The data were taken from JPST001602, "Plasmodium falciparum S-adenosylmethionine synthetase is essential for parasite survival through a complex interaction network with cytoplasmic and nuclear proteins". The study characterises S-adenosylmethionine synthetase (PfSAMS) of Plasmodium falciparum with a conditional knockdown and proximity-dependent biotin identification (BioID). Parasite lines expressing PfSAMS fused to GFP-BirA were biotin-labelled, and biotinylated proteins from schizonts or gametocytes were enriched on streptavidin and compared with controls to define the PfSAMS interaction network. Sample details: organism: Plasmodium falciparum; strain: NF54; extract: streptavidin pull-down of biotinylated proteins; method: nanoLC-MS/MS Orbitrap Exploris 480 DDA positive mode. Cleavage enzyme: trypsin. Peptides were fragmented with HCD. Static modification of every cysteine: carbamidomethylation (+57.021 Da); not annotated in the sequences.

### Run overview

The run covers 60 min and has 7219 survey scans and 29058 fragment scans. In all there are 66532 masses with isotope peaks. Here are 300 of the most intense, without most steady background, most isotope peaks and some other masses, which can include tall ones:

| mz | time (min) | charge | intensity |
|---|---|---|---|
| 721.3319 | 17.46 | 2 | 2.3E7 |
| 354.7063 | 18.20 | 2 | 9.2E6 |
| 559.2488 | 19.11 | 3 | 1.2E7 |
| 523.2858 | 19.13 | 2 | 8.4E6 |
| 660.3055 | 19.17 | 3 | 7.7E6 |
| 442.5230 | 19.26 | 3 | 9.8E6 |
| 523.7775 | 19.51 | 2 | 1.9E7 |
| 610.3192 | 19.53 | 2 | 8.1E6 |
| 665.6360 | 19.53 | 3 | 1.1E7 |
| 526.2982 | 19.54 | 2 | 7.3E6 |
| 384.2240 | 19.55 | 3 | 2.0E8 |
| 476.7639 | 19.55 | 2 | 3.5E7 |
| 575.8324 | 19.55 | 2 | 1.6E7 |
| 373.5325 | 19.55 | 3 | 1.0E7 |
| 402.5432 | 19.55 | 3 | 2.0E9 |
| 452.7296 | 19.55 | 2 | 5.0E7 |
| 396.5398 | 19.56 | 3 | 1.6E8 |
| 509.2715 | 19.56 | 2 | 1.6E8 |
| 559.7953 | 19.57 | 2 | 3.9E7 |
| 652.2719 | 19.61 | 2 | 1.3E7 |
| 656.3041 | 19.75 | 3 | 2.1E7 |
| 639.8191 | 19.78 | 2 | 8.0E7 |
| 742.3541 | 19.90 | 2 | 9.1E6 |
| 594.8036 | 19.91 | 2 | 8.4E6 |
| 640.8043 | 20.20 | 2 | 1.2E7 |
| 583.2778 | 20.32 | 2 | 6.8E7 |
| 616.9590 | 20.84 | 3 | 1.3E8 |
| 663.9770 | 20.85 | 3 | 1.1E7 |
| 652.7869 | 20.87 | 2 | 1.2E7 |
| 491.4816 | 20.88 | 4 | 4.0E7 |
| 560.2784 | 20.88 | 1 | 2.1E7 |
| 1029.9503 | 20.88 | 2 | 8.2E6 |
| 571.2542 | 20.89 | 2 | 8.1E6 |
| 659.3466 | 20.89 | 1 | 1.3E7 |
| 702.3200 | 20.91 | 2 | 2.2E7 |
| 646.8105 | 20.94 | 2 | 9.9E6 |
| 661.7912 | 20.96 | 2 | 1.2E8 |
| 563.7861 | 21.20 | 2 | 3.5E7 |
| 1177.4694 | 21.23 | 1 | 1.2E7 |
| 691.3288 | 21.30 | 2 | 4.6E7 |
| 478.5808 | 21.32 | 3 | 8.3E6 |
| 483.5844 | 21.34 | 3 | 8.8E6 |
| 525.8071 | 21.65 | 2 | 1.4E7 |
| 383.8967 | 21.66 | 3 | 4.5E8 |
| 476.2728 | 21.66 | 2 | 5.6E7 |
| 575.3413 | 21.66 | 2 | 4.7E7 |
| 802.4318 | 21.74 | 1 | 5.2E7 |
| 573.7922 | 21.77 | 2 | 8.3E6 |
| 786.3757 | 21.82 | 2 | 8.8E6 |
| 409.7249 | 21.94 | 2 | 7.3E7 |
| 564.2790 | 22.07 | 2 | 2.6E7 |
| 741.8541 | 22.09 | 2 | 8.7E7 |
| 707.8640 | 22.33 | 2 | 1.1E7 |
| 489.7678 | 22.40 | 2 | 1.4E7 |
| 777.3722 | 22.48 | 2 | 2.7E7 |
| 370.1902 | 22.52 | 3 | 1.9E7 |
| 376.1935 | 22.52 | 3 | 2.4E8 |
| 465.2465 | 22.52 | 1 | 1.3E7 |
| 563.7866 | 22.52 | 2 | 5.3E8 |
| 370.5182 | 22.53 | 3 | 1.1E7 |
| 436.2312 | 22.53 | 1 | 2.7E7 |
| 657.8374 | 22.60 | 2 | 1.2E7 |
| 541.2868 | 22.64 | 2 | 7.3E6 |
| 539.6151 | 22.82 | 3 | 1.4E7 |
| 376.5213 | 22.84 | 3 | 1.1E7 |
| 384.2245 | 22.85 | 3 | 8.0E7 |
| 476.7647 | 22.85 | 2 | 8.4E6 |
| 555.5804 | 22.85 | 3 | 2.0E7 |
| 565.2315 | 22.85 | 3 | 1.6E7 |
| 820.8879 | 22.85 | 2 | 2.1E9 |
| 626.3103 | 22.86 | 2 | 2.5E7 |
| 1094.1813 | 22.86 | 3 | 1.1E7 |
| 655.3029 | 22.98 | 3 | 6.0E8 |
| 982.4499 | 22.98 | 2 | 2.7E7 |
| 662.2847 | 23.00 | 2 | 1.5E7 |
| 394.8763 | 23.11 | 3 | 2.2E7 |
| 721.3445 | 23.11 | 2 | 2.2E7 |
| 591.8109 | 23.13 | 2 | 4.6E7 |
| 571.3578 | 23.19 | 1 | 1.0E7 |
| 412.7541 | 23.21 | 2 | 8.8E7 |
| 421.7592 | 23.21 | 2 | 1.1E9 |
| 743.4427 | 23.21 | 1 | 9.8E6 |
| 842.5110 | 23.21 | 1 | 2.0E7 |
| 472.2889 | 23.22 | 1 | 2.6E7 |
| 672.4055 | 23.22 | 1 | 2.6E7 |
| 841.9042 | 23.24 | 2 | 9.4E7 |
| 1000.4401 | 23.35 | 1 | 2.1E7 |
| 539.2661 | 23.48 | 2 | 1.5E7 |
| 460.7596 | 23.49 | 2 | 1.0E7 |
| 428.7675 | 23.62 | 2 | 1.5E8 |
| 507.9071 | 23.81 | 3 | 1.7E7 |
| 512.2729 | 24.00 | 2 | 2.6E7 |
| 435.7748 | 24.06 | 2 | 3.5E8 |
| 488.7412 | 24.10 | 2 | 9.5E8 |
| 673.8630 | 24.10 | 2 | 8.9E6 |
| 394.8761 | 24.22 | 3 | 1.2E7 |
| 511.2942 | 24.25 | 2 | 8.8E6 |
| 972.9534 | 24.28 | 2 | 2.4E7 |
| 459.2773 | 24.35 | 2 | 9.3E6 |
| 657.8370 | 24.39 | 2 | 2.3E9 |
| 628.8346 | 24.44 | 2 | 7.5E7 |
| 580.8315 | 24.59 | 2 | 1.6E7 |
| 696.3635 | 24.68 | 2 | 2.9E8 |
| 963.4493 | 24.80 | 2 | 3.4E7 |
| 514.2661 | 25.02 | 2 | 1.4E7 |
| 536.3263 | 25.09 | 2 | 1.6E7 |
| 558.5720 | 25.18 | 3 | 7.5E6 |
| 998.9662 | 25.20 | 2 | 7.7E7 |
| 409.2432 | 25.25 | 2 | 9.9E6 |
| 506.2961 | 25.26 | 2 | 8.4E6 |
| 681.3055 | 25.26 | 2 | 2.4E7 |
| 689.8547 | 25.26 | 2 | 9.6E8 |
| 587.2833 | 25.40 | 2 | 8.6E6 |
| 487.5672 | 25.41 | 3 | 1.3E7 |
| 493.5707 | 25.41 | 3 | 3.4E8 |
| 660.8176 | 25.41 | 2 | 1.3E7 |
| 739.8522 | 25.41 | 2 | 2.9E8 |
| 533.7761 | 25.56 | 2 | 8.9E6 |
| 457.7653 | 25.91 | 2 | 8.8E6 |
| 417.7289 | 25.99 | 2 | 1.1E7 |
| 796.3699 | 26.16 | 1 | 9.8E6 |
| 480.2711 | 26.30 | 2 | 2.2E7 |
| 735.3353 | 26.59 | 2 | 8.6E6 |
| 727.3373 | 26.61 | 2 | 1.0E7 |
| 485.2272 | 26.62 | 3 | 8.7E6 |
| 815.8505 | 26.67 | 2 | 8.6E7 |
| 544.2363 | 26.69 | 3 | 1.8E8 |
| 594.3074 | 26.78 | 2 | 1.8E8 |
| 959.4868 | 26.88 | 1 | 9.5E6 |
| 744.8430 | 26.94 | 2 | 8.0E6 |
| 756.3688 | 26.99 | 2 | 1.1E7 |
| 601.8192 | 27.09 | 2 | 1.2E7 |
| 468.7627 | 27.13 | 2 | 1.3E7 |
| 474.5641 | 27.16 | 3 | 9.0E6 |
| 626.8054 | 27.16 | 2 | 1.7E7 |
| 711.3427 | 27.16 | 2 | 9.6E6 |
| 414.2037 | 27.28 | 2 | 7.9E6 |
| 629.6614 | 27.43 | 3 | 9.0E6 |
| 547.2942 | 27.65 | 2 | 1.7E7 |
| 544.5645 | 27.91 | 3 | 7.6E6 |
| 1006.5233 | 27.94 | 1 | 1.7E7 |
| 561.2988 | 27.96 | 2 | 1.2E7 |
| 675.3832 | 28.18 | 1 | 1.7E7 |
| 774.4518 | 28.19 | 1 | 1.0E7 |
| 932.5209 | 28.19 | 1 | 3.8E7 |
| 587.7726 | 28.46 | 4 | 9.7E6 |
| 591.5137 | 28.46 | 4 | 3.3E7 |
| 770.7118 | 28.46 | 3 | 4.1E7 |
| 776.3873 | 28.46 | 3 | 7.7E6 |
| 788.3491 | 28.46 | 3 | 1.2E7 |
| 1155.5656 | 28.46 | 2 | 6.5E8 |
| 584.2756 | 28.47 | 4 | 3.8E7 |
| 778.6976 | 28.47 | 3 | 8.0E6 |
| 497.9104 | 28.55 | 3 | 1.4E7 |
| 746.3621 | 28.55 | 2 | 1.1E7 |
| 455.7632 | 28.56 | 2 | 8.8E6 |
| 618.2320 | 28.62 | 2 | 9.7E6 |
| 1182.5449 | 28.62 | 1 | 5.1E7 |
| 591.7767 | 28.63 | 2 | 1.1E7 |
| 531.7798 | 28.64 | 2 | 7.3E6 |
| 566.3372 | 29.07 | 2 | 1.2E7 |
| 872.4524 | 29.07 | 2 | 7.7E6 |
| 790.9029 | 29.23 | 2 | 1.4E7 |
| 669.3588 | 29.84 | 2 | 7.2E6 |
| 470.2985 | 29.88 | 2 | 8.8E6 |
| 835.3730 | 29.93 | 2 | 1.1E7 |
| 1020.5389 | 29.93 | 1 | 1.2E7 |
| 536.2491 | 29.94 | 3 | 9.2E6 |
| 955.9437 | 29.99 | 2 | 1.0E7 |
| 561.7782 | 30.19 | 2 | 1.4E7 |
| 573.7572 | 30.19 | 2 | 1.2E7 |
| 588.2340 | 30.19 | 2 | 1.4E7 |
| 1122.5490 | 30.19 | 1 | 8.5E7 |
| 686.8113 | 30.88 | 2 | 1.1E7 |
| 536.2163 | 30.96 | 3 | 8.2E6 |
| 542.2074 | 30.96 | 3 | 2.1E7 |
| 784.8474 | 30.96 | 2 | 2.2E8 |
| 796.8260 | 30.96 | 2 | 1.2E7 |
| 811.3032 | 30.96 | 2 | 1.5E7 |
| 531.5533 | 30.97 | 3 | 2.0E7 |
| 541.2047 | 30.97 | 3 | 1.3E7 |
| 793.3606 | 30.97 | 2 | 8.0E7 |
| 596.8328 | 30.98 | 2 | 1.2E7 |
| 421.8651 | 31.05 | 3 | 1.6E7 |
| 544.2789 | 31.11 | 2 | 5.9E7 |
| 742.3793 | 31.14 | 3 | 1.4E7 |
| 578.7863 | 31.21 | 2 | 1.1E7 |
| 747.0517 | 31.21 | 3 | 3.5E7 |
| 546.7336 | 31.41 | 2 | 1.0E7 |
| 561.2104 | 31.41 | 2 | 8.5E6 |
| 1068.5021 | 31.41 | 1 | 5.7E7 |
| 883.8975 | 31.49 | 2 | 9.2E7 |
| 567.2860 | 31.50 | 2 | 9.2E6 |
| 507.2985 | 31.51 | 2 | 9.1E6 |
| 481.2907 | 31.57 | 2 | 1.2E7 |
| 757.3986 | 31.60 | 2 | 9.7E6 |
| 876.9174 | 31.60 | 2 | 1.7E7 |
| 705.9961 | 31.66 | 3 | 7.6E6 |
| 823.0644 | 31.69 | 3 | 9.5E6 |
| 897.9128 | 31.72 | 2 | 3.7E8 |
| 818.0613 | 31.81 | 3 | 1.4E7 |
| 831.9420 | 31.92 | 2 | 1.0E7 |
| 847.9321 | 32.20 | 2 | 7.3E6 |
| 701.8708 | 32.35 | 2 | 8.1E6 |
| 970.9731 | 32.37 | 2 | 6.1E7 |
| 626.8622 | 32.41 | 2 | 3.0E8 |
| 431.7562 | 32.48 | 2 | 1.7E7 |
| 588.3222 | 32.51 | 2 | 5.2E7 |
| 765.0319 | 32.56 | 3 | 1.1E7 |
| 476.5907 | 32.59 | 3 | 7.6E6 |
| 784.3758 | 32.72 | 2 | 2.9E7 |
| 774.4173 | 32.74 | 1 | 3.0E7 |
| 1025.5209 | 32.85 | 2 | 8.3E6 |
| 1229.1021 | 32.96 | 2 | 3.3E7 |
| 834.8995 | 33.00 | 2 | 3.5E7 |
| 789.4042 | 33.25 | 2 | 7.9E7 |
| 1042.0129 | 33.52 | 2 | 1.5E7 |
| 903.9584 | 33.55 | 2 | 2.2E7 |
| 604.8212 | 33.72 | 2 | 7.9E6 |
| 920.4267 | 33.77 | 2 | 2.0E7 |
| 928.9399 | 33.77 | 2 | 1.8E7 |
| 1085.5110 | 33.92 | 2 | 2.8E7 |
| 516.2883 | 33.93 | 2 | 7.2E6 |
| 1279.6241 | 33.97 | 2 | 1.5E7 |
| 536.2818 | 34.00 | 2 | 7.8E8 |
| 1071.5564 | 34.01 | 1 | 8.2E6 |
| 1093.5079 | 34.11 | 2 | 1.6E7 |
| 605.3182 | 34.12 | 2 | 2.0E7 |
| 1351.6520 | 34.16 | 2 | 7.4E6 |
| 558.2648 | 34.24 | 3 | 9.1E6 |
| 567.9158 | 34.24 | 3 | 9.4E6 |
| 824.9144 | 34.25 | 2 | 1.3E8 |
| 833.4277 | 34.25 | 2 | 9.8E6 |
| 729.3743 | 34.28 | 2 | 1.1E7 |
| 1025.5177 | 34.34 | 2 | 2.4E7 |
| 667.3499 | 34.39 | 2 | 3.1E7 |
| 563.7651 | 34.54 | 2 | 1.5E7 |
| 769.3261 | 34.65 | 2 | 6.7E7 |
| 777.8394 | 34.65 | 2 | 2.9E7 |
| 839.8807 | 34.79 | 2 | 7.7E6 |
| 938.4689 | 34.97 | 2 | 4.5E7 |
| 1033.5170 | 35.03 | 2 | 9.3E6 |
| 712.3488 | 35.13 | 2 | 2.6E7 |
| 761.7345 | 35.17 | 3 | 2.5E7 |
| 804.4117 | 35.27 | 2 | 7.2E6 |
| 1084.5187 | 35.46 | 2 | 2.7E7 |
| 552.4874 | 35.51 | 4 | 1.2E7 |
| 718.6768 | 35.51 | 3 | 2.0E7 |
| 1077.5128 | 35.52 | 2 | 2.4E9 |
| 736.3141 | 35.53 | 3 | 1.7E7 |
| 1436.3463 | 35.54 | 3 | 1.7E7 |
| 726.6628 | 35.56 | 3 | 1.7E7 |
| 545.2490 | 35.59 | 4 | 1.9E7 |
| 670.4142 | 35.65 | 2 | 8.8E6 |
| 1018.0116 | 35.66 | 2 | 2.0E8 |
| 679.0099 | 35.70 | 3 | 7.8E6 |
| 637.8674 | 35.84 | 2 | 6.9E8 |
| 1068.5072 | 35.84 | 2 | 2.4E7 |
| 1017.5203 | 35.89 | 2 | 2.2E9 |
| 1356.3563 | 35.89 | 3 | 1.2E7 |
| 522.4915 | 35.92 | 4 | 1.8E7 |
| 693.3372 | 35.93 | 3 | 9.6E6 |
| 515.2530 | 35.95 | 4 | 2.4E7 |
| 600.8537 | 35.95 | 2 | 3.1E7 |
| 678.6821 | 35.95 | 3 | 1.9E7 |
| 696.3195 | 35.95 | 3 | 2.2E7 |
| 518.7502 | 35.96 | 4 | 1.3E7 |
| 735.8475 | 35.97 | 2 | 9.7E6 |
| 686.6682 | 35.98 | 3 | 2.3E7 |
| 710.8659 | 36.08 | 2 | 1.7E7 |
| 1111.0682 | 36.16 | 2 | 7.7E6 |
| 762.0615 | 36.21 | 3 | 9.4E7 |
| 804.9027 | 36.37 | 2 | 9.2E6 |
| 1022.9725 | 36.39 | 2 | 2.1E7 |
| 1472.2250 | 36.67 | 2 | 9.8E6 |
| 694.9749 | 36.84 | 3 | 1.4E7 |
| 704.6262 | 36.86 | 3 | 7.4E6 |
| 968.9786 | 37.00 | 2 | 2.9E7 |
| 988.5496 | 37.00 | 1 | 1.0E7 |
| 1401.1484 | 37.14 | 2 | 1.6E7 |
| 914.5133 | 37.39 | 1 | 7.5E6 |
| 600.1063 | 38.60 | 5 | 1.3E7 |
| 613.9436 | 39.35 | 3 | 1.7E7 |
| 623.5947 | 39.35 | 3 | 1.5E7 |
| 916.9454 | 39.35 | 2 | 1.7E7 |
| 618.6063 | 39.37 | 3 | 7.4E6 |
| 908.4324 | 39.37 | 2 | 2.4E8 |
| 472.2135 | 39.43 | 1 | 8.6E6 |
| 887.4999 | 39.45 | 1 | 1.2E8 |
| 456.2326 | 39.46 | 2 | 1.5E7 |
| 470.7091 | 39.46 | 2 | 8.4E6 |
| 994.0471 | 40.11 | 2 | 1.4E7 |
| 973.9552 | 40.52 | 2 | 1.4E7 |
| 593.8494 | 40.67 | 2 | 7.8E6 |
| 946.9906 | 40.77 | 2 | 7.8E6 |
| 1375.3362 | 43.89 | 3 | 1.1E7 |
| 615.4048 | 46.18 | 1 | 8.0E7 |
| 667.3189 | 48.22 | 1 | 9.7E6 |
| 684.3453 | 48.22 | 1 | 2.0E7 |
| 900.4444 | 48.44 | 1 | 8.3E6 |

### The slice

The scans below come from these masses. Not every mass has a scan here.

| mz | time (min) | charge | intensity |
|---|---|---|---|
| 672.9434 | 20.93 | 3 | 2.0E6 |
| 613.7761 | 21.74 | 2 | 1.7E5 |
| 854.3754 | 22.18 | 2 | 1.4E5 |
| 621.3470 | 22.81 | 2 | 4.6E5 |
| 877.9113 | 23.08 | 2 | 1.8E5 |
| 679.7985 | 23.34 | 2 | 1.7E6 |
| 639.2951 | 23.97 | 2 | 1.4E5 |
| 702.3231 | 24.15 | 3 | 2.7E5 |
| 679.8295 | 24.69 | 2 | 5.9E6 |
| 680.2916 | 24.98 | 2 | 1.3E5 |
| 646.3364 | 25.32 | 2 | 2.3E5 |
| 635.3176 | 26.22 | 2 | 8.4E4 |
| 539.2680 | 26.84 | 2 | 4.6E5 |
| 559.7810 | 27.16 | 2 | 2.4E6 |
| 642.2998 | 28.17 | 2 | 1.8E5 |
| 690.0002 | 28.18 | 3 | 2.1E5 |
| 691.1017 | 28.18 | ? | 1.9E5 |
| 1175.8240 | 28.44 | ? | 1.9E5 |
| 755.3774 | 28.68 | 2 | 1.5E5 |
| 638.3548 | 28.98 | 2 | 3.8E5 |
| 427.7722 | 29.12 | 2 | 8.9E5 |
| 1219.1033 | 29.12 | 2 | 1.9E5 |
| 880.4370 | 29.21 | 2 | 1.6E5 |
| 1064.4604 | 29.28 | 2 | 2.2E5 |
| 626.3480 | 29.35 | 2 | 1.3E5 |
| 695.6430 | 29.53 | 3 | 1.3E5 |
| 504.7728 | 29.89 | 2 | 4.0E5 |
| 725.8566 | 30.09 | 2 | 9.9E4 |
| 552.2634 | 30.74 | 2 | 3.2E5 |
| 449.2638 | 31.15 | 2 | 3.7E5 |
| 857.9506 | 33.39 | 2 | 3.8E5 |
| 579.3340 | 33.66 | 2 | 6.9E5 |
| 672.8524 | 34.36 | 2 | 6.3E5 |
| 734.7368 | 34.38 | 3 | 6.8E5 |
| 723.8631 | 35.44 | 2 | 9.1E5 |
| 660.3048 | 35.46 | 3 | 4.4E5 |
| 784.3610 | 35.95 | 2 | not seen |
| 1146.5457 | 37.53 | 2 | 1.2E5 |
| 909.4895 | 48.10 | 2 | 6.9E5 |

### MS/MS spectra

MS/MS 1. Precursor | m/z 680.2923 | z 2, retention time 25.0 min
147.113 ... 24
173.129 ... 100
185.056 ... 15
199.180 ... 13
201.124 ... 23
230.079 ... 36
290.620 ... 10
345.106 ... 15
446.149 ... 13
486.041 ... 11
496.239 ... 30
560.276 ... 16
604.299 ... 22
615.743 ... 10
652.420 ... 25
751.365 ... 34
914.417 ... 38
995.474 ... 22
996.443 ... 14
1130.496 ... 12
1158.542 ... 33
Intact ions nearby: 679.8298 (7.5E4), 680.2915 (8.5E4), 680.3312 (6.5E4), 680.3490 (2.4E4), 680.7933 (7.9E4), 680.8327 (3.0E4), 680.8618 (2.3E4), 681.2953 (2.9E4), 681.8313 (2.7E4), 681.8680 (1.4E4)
Labelled peaks:
ion	m/z
y(1) +K	147.113
y(5)	604.299
y(6) +F	751.365
y(7) +Y	914.417
y(9) +DT	1130.496
b(2) +N[Deamidated]N	230.079
b(3) +D	345.106
b(4) +T	446.149
Hits: {"N[Deamidated]NDTYFNDDIK": "65%", "NN[Deamidated]DTYFNDDIK": "30%"}
Too few site-determining ions to place the modification firmly.

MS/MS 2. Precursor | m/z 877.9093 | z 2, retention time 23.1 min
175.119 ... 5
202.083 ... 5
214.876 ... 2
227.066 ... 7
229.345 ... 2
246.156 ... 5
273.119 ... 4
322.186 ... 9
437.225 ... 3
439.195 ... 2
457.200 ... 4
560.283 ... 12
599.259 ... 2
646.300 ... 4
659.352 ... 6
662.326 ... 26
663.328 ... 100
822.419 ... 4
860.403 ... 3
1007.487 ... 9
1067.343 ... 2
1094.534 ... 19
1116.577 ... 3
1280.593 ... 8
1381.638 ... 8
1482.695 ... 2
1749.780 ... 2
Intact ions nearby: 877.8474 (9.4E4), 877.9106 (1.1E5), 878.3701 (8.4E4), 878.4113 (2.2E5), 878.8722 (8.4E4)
Labelled peaks: no ion series assigned
Hits: no confident match

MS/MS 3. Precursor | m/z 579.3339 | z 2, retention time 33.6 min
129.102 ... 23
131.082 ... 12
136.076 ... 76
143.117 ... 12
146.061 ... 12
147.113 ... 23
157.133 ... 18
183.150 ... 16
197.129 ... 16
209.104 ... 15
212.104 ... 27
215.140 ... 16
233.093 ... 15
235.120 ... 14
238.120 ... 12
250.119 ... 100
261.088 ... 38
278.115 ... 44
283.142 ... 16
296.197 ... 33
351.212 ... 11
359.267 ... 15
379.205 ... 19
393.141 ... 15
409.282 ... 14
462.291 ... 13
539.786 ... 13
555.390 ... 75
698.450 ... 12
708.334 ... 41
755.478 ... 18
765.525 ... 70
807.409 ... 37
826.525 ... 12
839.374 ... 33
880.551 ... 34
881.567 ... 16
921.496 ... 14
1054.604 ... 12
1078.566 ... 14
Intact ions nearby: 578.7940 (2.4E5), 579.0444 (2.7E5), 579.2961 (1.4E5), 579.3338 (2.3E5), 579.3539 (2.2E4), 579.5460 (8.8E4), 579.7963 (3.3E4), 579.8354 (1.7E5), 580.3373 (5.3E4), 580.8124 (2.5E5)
Labelled peaks:
ion	m/z
y(1) +K	147.113
y(3) +VL	359.267
y(5) +PV	555.390
y(7) +PI	765.525
y(8) +D	880.551
b(2) +NY	278.115
b(3) +D	393.141
y(1)-H2O	129.102
b(2)-NH3	261.088
a(2)	250.119
int(PV)	197.129
int(PVV)	296.197
int(IPVV)	409.282
Imm-Y	136.076
Hits: {"NYDPIPVVLK": "99%"}

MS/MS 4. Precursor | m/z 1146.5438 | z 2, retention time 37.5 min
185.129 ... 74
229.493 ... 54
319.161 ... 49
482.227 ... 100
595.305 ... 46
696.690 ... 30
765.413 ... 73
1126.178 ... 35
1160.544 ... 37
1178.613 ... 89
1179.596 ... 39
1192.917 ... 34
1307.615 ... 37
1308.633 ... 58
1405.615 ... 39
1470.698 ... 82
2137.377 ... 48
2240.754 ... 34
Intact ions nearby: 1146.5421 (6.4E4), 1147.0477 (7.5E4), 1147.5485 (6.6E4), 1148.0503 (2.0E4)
Labelled peaks:
ion	m/z
y(3) +GDK	319.161
y(4) +Y	482.227
y(5) +I	595.305
y(7) +GL	765.413
y(11)	1178.613
y(13) +YE	1470.698
b(2) +AL	185.129
Hits: {"ALMYDDIYEGENIGLIYGDK": "90%"}

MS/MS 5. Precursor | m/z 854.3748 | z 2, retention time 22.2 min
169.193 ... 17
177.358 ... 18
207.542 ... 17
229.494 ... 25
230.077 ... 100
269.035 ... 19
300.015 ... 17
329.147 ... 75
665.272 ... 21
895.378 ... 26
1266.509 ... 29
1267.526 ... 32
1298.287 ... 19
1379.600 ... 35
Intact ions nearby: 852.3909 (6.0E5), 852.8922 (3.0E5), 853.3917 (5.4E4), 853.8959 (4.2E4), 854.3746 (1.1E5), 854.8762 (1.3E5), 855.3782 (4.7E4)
Labelled peaks:
ion	m/z
y(5)	665.272
y(7) +TE	895.378
y(10) +NQE	1266.509
y(11) +L	1379.600
b(2) +ND	230.077
b(3) +V	329.147
Hits: {"NDVLNQETEEEMEK": "90%"}

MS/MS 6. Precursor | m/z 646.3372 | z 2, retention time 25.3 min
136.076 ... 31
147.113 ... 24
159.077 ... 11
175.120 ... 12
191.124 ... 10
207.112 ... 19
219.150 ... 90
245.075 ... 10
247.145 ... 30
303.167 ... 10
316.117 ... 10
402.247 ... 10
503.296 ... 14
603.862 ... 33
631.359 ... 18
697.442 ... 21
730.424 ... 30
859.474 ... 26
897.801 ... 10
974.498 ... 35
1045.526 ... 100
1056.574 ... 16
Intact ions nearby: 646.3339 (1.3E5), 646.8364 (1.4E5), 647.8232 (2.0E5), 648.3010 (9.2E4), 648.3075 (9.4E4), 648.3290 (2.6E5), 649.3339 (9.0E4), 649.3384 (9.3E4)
Labelled peaks:
ion	m/z
y(1) +R	175.120
y(4) +GLG	402.247
y(5) +T	503.296
y(6) +Q	631.359
y(7) +V	730.424
y(8) +E	859.474
y(9) +D	974.498
y(10) +A	1045.526
b(2) +FV	247.145
a(2)	219.150
int(TG)	159.077
int(ADE)	316.117
Hits: {"FVADEVQTGLGR": "99%"}

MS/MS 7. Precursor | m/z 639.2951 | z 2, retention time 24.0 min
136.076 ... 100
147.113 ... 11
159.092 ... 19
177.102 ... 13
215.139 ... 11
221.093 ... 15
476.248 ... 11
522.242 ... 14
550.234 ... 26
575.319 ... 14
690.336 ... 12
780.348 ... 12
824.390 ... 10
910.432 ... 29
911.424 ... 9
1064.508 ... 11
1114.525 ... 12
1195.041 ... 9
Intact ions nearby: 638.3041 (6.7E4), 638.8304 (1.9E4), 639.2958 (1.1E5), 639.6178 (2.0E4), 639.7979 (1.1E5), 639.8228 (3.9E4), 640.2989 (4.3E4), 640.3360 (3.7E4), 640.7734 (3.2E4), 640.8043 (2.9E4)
Labelled peaks:
ion	m/z
y(1) +K	147.113
y(4) +NTN	476.248
y(5) +V	575.319
y(6) +D	690.336
y(8) +GY	910.432
y(10) +GF	1114.525
b(2) +YG	221.093
Imm-Y	136.076
Hits: {"YGFGYDVNTNK": "99%"}

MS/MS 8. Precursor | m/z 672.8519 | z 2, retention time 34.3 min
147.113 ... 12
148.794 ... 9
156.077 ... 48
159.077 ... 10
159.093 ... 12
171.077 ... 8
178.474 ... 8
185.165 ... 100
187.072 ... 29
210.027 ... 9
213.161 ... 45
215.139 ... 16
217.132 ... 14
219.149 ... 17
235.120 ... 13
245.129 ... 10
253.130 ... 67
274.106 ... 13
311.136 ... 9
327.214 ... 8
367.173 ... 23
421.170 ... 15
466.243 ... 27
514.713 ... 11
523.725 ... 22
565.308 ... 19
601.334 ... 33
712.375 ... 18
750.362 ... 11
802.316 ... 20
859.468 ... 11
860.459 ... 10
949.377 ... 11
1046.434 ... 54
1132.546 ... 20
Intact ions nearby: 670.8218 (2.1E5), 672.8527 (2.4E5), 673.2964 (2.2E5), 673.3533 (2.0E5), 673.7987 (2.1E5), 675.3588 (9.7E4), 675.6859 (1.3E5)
Labelled peaks:
ion	m/z
y(1) +H	156.077
y(2) +P	253.130
y(3) +N	367.173
y(4) +V	466.243
y(5) +V	565.308
y(6) +F	712.375
y(10)	1132.546
b(2) +VL	213.161
y(2)-H2O	235.120
a(2)	185.165
int(GE-CO)	159.077
int(GE)	187.072
int(SGE)	274.106
int(SGEF)	421.170
Hits: {"VLSGEFFVVNPH": "99%"}

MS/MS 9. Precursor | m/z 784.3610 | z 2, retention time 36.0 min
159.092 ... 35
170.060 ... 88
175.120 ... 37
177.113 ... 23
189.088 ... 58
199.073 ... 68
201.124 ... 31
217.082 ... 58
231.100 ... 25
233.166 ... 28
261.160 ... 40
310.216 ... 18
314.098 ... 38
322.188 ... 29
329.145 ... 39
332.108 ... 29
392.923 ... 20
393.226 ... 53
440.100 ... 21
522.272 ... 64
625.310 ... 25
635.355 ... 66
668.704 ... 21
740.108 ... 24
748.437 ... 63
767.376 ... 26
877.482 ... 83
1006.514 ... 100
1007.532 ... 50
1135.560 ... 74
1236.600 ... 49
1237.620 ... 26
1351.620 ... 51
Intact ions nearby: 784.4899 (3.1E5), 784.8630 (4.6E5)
Labelled peaks:
ion	m/z
y(1) +R	175.120
y(2) +F	322.188
y(3) +A	393.226
y(4) +E	522.272
y(5) +I	635.355
y(6) +L	748.437
y(7) +E	877.482
y(8) +E	1006.514
y(9) +E	1135.560
y(10) +T	1236.600
y(11) +D	1351.620
b(2) +DT	217.082
b(3) +D	332.108
b(2)-H2O	199.073
b(3)-H2O	314.098
a(2)	189.088
int(TE)	231.100
Hits: {"DTDTEEELIEAFR": "99%"}

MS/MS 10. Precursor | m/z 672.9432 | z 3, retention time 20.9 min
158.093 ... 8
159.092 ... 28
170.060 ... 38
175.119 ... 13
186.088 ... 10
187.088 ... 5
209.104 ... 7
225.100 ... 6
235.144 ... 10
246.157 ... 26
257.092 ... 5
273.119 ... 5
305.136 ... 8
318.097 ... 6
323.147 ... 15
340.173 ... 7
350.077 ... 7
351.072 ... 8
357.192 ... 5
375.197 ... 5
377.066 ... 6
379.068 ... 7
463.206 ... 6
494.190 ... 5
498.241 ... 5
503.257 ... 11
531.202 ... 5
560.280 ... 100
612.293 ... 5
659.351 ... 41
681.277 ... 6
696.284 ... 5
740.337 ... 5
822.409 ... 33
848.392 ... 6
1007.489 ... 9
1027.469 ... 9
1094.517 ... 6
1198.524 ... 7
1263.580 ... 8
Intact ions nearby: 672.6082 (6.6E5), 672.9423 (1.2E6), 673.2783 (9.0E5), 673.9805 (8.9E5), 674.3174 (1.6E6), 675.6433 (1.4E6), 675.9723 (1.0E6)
Labelled peaks: no ion series assigned
Hits: no reliable match

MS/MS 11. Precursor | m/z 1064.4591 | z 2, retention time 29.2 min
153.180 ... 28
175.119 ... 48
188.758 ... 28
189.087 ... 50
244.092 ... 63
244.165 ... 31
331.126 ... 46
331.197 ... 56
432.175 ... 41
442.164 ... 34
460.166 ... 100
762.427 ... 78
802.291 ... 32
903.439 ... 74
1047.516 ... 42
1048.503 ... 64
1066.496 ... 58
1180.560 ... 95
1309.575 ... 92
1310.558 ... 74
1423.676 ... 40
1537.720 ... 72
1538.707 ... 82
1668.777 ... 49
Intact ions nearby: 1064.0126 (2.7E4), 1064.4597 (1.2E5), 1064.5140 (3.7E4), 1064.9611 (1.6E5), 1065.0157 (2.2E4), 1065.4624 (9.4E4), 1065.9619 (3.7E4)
Labelled peaks:
ion	m/z
y(2) +PK	244.165
y(3) +S	331.197
y(8)	903.439
y(9) +Y	1066.496
y(10) +N	1180.560
y(11) +E	1309.575
y(13) +DL	1537.720
b(3) +DTN	331.126
b(4) +E	460.166
y(9)-H2O	1048.503
b(4)-H2O	442.164
b(7)-NH3	802.291
a(2)	189.087
a(4)	432.175
int(NE)	244.092
Hits: {"DTNEMDLENYEDTLNSPK": "99%"}

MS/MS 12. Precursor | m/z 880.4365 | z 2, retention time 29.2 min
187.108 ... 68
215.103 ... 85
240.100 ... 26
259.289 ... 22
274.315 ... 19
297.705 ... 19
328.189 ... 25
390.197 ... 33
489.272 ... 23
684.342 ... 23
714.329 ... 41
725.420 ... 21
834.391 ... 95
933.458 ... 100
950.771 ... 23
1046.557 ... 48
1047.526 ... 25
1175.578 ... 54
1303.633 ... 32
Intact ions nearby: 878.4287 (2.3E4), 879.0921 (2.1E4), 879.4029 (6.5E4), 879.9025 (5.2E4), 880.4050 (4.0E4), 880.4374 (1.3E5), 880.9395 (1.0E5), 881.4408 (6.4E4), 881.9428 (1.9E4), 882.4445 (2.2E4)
Labelled peaks:
ion	m/z
y(3) +NEK	390.197
y(4) +V	489.272
y(7) +SEE	834.391
y(8) +V	933.458
y(9) +I	1046.557
y(10) +E	1175.578
y(11) +Q	1303.633
b(2) +DV	215.103
b(3) +I	328.189
b(6) +EQE	714.329
a(2)	187.108
Hits: {"DVIEQEIVSEEVNEK": "99%"}

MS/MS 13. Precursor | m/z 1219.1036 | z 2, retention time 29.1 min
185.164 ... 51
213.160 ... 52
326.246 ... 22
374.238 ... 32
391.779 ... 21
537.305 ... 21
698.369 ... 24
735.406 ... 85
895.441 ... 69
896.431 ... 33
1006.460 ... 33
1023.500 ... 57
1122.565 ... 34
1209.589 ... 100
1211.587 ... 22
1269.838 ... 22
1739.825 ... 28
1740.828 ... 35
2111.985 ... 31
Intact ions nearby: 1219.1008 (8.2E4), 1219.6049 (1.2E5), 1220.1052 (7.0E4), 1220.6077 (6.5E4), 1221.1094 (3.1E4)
Labelled peaks:
ion	m/z
y(3) +NIK	374.238
y(4) +Y	537.305
y(6) +PT	735.406
y(7) +C	895.441
y(8) +Q	1023.500
y(9) +V	1122.565
y(10) +S	1209.589
y(15)	1739.825
y(18) +ENE	2111.985
b(2) +VI	213.160
b(3) +I	326.246
b(6) +ENE	698.369
y(8)-NH3	1006.460
b(11)-NH3	1211.587
a(2)	185.164
y(15) 13C	1740.828
Hits: {"VIIENESTNDISVQCPTYNIK": "99%"}

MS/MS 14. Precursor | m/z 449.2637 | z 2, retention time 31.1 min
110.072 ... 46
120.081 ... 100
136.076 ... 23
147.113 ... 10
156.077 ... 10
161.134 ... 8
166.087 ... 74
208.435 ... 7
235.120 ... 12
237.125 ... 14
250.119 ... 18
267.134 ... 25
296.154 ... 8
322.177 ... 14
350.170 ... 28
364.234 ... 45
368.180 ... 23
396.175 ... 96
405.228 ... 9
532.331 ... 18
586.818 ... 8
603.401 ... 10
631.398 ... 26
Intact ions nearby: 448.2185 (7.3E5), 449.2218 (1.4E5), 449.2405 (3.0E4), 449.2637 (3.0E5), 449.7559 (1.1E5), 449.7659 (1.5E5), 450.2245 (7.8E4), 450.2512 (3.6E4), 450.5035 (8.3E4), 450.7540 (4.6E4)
Labelled peaks:
ion	m/z
y(1) +F	166.087
y(2) +T	267.134
b(3) +LLH	364.234
b(5) +PA	532.331
b(6) +V	631.398
a(6)	603.401
int(HP)	235.120
int(HPAV)	405.228
Imm-H	110.072
Imm-F	120.081
Hits: {"LLHPAVTF": "98%"}

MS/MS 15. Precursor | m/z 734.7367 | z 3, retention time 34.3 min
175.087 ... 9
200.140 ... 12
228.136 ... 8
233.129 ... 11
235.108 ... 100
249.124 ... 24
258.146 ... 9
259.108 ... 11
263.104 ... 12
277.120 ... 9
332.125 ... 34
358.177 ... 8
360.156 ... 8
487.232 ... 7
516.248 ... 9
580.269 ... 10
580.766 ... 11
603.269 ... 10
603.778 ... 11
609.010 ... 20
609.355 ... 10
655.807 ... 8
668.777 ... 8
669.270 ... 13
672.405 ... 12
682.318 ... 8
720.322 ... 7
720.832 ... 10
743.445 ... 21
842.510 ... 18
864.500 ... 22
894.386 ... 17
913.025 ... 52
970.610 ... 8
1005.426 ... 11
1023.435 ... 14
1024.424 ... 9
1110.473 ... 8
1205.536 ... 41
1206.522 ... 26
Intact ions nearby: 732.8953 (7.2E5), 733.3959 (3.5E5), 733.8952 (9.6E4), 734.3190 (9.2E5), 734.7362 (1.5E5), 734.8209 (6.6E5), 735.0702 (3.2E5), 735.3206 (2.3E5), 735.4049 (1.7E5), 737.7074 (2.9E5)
Labelled peaks: no ion series assigned
Hits: no peptide assigned

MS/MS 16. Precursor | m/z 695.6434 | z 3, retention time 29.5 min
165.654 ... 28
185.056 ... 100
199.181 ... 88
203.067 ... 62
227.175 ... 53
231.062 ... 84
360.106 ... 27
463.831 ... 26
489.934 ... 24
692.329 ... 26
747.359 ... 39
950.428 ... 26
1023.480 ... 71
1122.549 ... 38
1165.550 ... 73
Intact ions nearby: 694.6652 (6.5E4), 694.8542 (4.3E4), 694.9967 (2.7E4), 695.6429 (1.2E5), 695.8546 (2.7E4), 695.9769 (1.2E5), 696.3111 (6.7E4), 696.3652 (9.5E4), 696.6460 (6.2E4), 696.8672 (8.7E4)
Labelled peaks:
ion	m/z
y(6)	747.359
y(8) +FE	1023.480
y(9) +V	1122.549
y(11) 2+ +NF	692.329
b(2) +DD	231.062
b(3) +E	360.106
a(2)	203.067
Hits: {"DDEDNLNFVFENNKEDK": "90%"}

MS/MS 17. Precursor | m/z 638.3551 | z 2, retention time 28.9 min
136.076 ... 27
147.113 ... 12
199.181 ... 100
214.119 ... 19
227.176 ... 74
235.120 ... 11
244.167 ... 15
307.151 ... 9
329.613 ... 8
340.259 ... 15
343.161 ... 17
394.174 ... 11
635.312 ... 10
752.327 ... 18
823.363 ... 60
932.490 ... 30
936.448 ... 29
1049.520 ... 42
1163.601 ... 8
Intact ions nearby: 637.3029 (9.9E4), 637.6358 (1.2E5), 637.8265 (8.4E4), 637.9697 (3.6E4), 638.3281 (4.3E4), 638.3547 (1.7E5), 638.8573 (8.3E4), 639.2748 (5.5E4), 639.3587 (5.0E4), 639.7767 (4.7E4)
Labelled peaks:
ion	m/z
y(1) +K	147.113
y(3) +SC	394.174
y(7)	752.327
y(8) +A	823.363
y(9) +I	936.448
y(10) +L	1049.520
b(2) +II	227.176
b(3) +L	340.259
a(2)	199.181
Hits: {"IILIADGSVSCK": "99%"}

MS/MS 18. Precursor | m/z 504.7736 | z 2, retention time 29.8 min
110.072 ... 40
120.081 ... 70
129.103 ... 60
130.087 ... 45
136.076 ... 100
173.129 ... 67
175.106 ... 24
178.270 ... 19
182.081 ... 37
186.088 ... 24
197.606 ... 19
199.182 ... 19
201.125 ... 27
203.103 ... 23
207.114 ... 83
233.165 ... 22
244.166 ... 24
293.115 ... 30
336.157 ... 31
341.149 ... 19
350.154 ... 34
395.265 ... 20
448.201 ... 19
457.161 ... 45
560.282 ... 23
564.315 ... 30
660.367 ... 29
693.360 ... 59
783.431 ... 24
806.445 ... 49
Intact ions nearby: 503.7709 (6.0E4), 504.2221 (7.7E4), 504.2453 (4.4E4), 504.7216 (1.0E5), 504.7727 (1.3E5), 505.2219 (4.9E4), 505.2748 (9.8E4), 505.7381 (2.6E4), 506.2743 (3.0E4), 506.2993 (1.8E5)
Labelled peaks:
ion	m/z
y(4)	564.315
y(5) +E	693.360
y(6) +I	806.445
b(2) +TT	203.103
a(2)	175.106
Imm-F	120.081
Hits: {"TTIEEFIR": "70%", "something else": "30%"}

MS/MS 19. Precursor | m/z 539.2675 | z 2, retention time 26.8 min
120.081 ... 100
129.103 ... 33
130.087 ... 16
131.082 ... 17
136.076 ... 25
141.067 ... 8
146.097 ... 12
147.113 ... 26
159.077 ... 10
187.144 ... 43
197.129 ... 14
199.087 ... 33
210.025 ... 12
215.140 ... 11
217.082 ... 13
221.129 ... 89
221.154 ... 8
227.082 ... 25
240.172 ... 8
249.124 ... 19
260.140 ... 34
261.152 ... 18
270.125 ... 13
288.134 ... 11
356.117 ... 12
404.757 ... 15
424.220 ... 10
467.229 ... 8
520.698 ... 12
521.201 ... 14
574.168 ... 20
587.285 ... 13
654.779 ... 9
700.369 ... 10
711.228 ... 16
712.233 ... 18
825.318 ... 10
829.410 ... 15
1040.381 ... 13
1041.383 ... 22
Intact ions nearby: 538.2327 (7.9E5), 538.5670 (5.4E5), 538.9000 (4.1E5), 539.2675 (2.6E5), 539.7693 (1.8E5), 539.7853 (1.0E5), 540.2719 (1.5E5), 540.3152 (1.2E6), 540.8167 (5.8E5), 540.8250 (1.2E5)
Labelled peaks:
ion	m/z
y(1) +K	147.113
y(3) +YN	424.220
y(4) +Y	587.285
y(5) +L	700.369
y(6) +E	829.410
b(2) +TF	249.124
y(1)-H2O	129.103
y(1)-NH3	130.087
a(2)	221.129
Imm-F	120.081
Imm-Y	136.076
Hits: {"TFELYYNK": "99%"}

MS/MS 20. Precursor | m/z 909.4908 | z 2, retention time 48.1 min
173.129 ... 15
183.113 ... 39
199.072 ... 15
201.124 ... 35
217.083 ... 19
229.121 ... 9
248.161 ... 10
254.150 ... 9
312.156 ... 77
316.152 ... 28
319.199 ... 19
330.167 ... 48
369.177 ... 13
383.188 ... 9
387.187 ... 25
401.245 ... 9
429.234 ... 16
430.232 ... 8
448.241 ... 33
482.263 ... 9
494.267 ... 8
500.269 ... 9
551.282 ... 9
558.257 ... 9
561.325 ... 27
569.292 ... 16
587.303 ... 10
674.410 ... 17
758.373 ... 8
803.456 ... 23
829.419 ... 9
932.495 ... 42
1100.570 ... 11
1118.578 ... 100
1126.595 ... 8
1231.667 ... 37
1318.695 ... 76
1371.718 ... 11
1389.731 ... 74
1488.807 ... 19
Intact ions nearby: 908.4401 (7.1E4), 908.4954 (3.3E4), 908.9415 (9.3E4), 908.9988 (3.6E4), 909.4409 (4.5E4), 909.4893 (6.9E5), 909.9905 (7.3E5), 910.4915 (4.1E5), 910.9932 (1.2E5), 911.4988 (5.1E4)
Labelled peaks:
ion	m/z
y(2) +TK	248.161
y(3) +A	319.199
y(4) +E	448.241
y(5) +L	561.325
y(6) +L	674.410
y(7) +E	803.456
y(8) +E	932.495
y(9) +W	1118.578
y(10) +L	1231.667
y(11) +S	1318.695
y(12) +A	1389.731
y(13) +V	1488.807
b(2) +LS	201.124
b(3) +E	330.167
b(4) +V	429.234
b(5) +A	500.269
b(6) +S	587.303
y(4)-H2O	430.232
y(9)-H2O	1100.570
y(9)-NH3 2+	551.282
y(12)-H2O	1371.718
b(2)-H2O	183.113
b(3)-H2O	312.156
b(5)-H2O	482.263
b(6)-H2O	569.292
a(2)	173.129
int(SE-H2O)	199.072
int(SE)	217.083
int(EV)	229.121
int(SEV)	316.152
int(SEVA)	387.187
int(LWEE)	558.257
Hits: {"LSEVASLWEELLEATK": "90%"}

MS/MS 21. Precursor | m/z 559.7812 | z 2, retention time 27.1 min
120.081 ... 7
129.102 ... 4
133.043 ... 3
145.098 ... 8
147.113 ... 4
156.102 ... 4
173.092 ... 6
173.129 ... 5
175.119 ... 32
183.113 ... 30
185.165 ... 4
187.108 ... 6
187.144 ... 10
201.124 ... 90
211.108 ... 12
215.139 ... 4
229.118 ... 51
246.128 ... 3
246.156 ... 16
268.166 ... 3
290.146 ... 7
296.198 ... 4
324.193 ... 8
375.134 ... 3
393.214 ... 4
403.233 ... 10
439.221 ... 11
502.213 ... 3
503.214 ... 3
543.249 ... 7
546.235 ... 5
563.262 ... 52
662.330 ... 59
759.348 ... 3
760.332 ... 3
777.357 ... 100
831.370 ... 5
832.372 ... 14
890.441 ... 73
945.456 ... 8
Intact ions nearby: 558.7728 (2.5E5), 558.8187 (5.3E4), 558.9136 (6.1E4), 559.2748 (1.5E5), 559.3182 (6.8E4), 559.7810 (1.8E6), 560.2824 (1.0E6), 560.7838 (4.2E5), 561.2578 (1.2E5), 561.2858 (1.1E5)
Labelled peaks:
ion	m/z
y(1) +R	175.119
y(2) +D	290.146
y(3) +L	403.233
y(4) +C	563.262
y(5) +V	662.330
y(6) +D	777.357
y(7) +I	890.441
b(2) +EV	229.118
y(4)-NH3	546.235
y(6)-H2O	759.348
y(6)-NH3	760.332
b(2)-H2O	211.108
b(3)-H2O	324.193
b(4)-H2O	439.221
a(2)	201.124
int(DVC)	375.134
Imm-C(cam)	133.043
Hits: {"EVIDVCLDR": "99%"}

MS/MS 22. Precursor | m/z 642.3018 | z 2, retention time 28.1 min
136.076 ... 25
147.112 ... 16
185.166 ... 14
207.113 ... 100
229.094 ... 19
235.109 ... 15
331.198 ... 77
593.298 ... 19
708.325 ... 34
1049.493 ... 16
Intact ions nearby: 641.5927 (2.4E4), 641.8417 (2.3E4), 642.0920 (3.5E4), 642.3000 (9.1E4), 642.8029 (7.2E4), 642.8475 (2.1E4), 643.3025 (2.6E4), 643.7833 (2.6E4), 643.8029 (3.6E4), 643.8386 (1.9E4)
Labelled peaks:
ion	m/z
y(1) +K	147.112
y(3) +PS	331.198
y(5) +FD	593.298
y(6) +D	708.325
y(9) +NNL	1049.493
b(2) +SF	235.109
a(2)	207.113
int(NN)	229.094
Hits: {"SFNNLDFDPSK": "99%"}

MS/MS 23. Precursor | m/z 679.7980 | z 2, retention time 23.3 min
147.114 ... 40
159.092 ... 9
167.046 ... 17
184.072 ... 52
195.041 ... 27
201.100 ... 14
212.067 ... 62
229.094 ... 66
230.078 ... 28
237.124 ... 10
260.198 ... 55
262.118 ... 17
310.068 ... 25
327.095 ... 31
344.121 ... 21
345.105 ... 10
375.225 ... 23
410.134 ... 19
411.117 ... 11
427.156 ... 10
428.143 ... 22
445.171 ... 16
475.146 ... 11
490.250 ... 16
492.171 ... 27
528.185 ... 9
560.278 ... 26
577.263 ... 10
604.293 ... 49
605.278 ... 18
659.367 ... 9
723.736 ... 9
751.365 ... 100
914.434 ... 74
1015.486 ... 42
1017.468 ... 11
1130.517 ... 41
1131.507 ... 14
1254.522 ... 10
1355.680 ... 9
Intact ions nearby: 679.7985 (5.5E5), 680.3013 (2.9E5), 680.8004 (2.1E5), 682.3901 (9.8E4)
Labelled peaks:
ion	m/z
y(1) +K	147.114
y(2) +I	260.198
y(3) +D	375.225
y(4) +D	490.250
y(5) +N	604.293
y(6) +F	751.365
y(7) +Y	914.434
y(8) +T	1015.486
y(9) +D	1130.517
b(2) +NN	229.094
b(3) +D	344.121
b(4) +T	445.171
b(2)-NH3	212.067
b(3)-NH3	327.095
b(4)-H2O	427.156
b(4)-NH3	428.143
a(2)	201.100
int(ND)	230.078
int(FN)	262.118
int(NDD)	345.105
int(FNDD)	492.171
Hits: {"NNDTYFNDDIK": "99%"}

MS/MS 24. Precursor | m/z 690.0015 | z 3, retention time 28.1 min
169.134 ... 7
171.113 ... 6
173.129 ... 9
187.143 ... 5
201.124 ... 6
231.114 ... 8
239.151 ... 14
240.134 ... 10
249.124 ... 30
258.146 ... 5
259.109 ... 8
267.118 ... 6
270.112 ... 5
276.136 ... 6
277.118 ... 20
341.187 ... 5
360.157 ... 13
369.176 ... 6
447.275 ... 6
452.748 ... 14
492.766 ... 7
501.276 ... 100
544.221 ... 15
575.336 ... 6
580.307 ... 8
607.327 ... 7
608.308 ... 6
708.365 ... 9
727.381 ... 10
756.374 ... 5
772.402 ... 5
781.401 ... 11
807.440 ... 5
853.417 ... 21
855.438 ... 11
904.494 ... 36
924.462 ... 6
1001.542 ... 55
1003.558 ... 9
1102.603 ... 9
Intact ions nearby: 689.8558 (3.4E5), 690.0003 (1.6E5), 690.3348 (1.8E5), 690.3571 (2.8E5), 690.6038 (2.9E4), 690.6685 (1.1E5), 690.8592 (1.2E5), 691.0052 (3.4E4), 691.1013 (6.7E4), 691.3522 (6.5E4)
Labelled peaks: no ion series assigned
Hits: no peptide assigned
A peptide near this m/z would explain some peaks: EFTPPVQAAYQK, 2+, precursor 689.86. Ions: b(2) 277.118, y(5) 580.307, y(6) 708.365, y(7) 807.440, y(8) 904.494, y(9) 1001.542

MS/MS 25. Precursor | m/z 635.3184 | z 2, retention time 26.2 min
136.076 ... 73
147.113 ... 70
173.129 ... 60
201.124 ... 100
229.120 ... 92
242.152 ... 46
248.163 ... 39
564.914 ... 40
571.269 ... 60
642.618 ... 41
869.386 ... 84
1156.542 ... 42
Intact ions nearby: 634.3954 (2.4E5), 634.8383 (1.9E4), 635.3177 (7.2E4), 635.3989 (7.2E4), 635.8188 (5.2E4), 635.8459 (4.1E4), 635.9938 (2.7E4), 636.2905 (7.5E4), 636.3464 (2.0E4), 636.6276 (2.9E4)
Labelled peaks:
ion	m/z
y(1) +K	147.113
y(2) +T	248.163
y(7)	869.386
y(10) +SSI	1156.542
b(2) +LS	201.124
a(2)	173.129
int(ID)	229.120
Imm-Y	136.076
Hits: {"LSSIDDIYDTK": "99%"}

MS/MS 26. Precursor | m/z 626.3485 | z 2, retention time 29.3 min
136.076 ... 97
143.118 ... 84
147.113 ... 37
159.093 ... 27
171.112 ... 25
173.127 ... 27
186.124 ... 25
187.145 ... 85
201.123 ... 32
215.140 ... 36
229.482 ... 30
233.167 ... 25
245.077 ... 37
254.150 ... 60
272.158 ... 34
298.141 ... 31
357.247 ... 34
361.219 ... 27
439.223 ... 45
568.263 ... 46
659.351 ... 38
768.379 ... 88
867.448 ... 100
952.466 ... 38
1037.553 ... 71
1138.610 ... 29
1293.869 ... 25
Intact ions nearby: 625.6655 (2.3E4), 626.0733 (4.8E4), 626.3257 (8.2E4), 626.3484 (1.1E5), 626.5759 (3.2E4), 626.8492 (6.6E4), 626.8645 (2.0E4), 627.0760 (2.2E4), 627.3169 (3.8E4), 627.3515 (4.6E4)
Labelled peaks:
ion	m/z
y(1) +K	147.113
y(3) +YE	439.223
y(4) +E	568.263
y(6) +SI	768.379
y(7) +V	867.448
y(9) +GI	1037.553
y(10) +T	1138.610
b(2) +LT	215.140
b(3) +G	272.158
b(3)-H2O	254.150
a(2)	187.145
int(GI-CO)	143.118
int(GI)	171.112
int(SI)	201.123
Imm-Y	136.076
Hits: {"LTGIVSIEYEK": "99%"}

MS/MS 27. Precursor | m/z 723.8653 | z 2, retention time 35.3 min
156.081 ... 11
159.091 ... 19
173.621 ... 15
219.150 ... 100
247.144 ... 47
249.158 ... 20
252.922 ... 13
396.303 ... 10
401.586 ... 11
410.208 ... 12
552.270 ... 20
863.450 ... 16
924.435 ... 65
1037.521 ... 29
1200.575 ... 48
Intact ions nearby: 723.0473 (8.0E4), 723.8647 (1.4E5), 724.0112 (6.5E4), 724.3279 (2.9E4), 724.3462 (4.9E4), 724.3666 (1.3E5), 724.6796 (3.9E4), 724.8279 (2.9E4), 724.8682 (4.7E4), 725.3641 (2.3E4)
Labelled peaks:
ion	m/z
y(4)	552.270
y(8)	924.435
y(9) +I	1037.521
y(10) +Y	1200.575
b(2) +FV	247.144
b(3) +Y	410.208
a(2)	219.150
Hits: {"FVYISDGLFEEK": "90%"}

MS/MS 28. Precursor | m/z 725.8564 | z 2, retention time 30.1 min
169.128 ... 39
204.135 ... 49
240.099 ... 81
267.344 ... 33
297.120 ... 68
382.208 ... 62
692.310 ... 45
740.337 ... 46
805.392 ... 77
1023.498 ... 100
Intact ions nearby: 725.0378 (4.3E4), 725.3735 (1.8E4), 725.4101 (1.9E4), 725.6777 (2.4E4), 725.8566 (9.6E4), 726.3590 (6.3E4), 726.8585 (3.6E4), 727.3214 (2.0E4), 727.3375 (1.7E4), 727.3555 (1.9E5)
Labelled peaks:
ion	m/z
y(2) +GK	204.135
y(6)	692.310
y(7) +I	805.392
y(9) +FA	1023.498
b(2)-H2O	240.099
b(3)-H2O	297.120
Hits: {"EQGIFAIQNMN[Deamidated]GK": "80%", "EQGIFAIQN[Deamidated]MNGK": "5%"}
Too few site-determining ions to place the modification firmly.

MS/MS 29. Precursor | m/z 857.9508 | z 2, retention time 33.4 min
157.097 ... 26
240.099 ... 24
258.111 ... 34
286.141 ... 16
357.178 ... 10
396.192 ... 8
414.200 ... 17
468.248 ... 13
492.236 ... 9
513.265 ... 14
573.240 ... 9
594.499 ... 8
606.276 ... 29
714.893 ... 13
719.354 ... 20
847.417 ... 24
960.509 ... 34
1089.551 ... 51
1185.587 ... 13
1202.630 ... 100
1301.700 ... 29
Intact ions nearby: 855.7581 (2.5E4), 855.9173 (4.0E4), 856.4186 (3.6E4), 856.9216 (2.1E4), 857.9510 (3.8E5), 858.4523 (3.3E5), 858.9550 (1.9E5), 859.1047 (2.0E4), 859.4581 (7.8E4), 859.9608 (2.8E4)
Labelled peaks: no ion series assigned
Hits: no reliable match

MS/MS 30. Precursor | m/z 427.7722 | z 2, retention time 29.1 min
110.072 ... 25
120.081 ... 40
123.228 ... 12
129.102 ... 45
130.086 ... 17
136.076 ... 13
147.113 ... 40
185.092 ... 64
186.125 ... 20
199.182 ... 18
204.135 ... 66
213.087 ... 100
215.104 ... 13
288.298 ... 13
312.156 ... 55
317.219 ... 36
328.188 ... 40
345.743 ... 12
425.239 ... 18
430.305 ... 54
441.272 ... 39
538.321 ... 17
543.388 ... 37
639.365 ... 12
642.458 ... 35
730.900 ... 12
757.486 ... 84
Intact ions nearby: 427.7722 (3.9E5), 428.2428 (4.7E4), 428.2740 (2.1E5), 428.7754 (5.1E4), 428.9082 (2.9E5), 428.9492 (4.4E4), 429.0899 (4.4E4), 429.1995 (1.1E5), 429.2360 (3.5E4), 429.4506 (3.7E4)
Labelled peaks:
ion	m/z
y(1) +K	147.113
y(2) +G	204.135
y(3) +L	317.219
y(4) +L	430.305
y(5) +I	543.388
y(6) +V	642.458
y(7) +D	757.486
b(2) +PD	213.087
b(3) +V	312.156
b(4) +I	425.239
b(5) +L	538.321
y(1)-H2O	129.102
y(1)-NH3	130.086
y(2)-H2O	186.125
a(2)	185.092
int(DV)	215.104
int(DVI)	328.188
int(DVIL)	441.272
Hits: {"PDVILLGK": "99%"}

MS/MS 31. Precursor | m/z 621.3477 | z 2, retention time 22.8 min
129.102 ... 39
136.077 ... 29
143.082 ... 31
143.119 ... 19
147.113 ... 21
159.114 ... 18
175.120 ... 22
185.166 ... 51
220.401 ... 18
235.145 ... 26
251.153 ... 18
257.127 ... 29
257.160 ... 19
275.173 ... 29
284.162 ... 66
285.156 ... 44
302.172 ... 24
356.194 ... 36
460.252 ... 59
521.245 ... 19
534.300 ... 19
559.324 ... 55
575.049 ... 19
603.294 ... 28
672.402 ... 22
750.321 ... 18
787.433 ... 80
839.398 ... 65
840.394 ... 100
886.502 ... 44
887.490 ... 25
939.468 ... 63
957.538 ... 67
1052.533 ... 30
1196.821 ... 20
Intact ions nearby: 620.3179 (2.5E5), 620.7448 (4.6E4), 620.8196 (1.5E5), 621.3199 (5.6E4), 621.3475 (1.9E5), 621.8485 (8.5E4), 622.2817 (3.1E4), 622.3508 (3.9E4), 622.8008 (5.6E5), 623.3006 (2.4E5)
Labelled peaks:
ion	m/z
y(1) +K	147.113
y(3) +AG	275.173
y(5) +GQ	460.252
y(6) +V	559.324
y(7) +I	672.402
y(8) +D	787.433
y(9) +V	886.502
y(10) +A	957.538
b(3) +VGQ	285.156
b(4) +A	356.194
y(11)-H2O 2+	534.300
a(2)	129.102
a(3)	257.160
int(GQA)	257.127
Hits: {"VGQAVDIVGQAGK": "90%"}

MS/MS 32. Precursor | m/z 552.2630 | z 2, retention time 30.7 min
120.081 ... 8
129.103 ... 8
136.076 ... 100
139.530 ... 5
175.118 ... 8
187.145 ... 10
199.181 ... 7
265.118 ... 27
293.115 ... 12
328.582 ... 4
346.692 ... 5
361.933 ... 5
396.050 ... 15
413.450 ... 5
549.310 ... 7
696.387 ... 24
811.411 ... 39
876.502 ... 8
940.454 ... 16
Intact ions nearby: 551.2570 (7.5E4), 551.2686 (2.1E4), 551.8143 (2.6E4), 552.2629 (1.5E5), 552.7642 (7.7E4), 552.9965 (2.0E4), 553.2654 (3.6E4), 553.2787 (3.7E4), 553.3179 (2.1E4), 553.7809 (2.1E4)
Labelled peaks:
ion	m/z
y(1) +R	175.118
y(4) +NFI	549.310
y(5) +F	696.387
y(6) +D	811.411
y(7) +E	940.454
b(2) +YE	293.115
a(2)	265.118
Imm-F	120.081
Imm-Y	136.076
Hits: {"YEDFNFIR": "99%"}

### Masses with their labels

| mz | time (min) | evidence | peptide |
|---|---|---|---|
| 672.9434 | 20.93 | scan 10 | unlabelled |
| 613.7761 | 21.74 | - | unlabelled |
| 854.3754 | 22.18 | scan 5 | NDVLNQETEEEMEK |
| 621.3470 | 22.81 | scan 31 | VGQAVDIVGQAGK |
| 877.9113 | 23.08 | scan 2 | unlabelled |
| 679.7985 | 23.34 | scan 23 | NNDTYFNDDIK |
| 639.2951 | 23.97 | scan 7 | YGFGYDVNTNK |
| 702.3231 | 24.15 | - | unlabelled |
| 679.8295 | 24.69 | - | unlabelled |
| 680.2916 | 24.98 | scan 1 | N[Deamidated]NDTYFNDDIK (site uncertain) |
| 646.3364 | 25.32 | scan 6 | FVADEVQTGLGR |
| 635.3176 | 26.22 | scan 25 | LSSIDDIYDTK |
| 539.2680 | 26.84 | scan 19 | TFELYYNK |
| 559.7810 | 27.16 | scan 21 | EVIDVCLDR |
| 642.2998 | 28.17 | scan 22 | SFNNLDFDPSK |
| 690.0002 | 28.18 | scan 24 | unlabelled |
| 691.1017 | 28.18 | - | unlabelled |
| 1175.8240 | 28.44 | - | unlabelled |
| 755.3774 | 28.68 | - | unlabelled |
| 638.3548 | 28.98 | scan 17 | IILIADGSVSCK |
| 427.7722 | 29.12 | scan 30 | PDVILLGK |
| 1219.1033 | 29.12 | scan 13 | VIIENESTNDISVQCPTYNIK |
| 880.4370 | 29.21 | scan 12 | DVIEQEIVSEEVNEK |
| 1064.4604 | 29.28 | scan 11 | DTNEMDLENYEDTLNSPK |
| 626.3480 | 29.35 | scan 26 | LTGIVSIEYEK |
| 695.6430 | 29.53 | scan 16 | DDEDNLNFVFENNKEDK |
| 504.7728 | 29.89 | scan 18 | TTIEEFIR (uncertain) |
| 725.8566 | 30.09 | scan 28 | EQGIFAIQNMN[Deamidated]GK (site uncertain) |
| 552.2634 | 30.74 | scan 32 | YEDFNFIR |
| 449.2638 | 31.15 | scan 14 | LLHPAVTF |
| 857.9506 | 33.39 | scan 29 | unlabelled |
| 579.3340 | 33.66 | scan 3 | NYDPIPVVLK |
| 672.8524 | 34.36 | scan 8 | VLSGEFFVVNPH |
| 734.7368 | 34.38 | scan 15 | unlabelled |
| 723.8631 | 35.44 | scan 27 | FVYISDGLFEEK |
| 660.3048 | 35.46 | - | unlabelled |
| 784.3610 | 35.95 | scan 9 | DTDTEEELIEAFR |
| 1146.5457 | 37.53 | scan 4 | ALMYDDIYEGENIGLIYGDK |
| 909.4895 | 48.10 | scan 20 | LSEVASLWEELLEATK |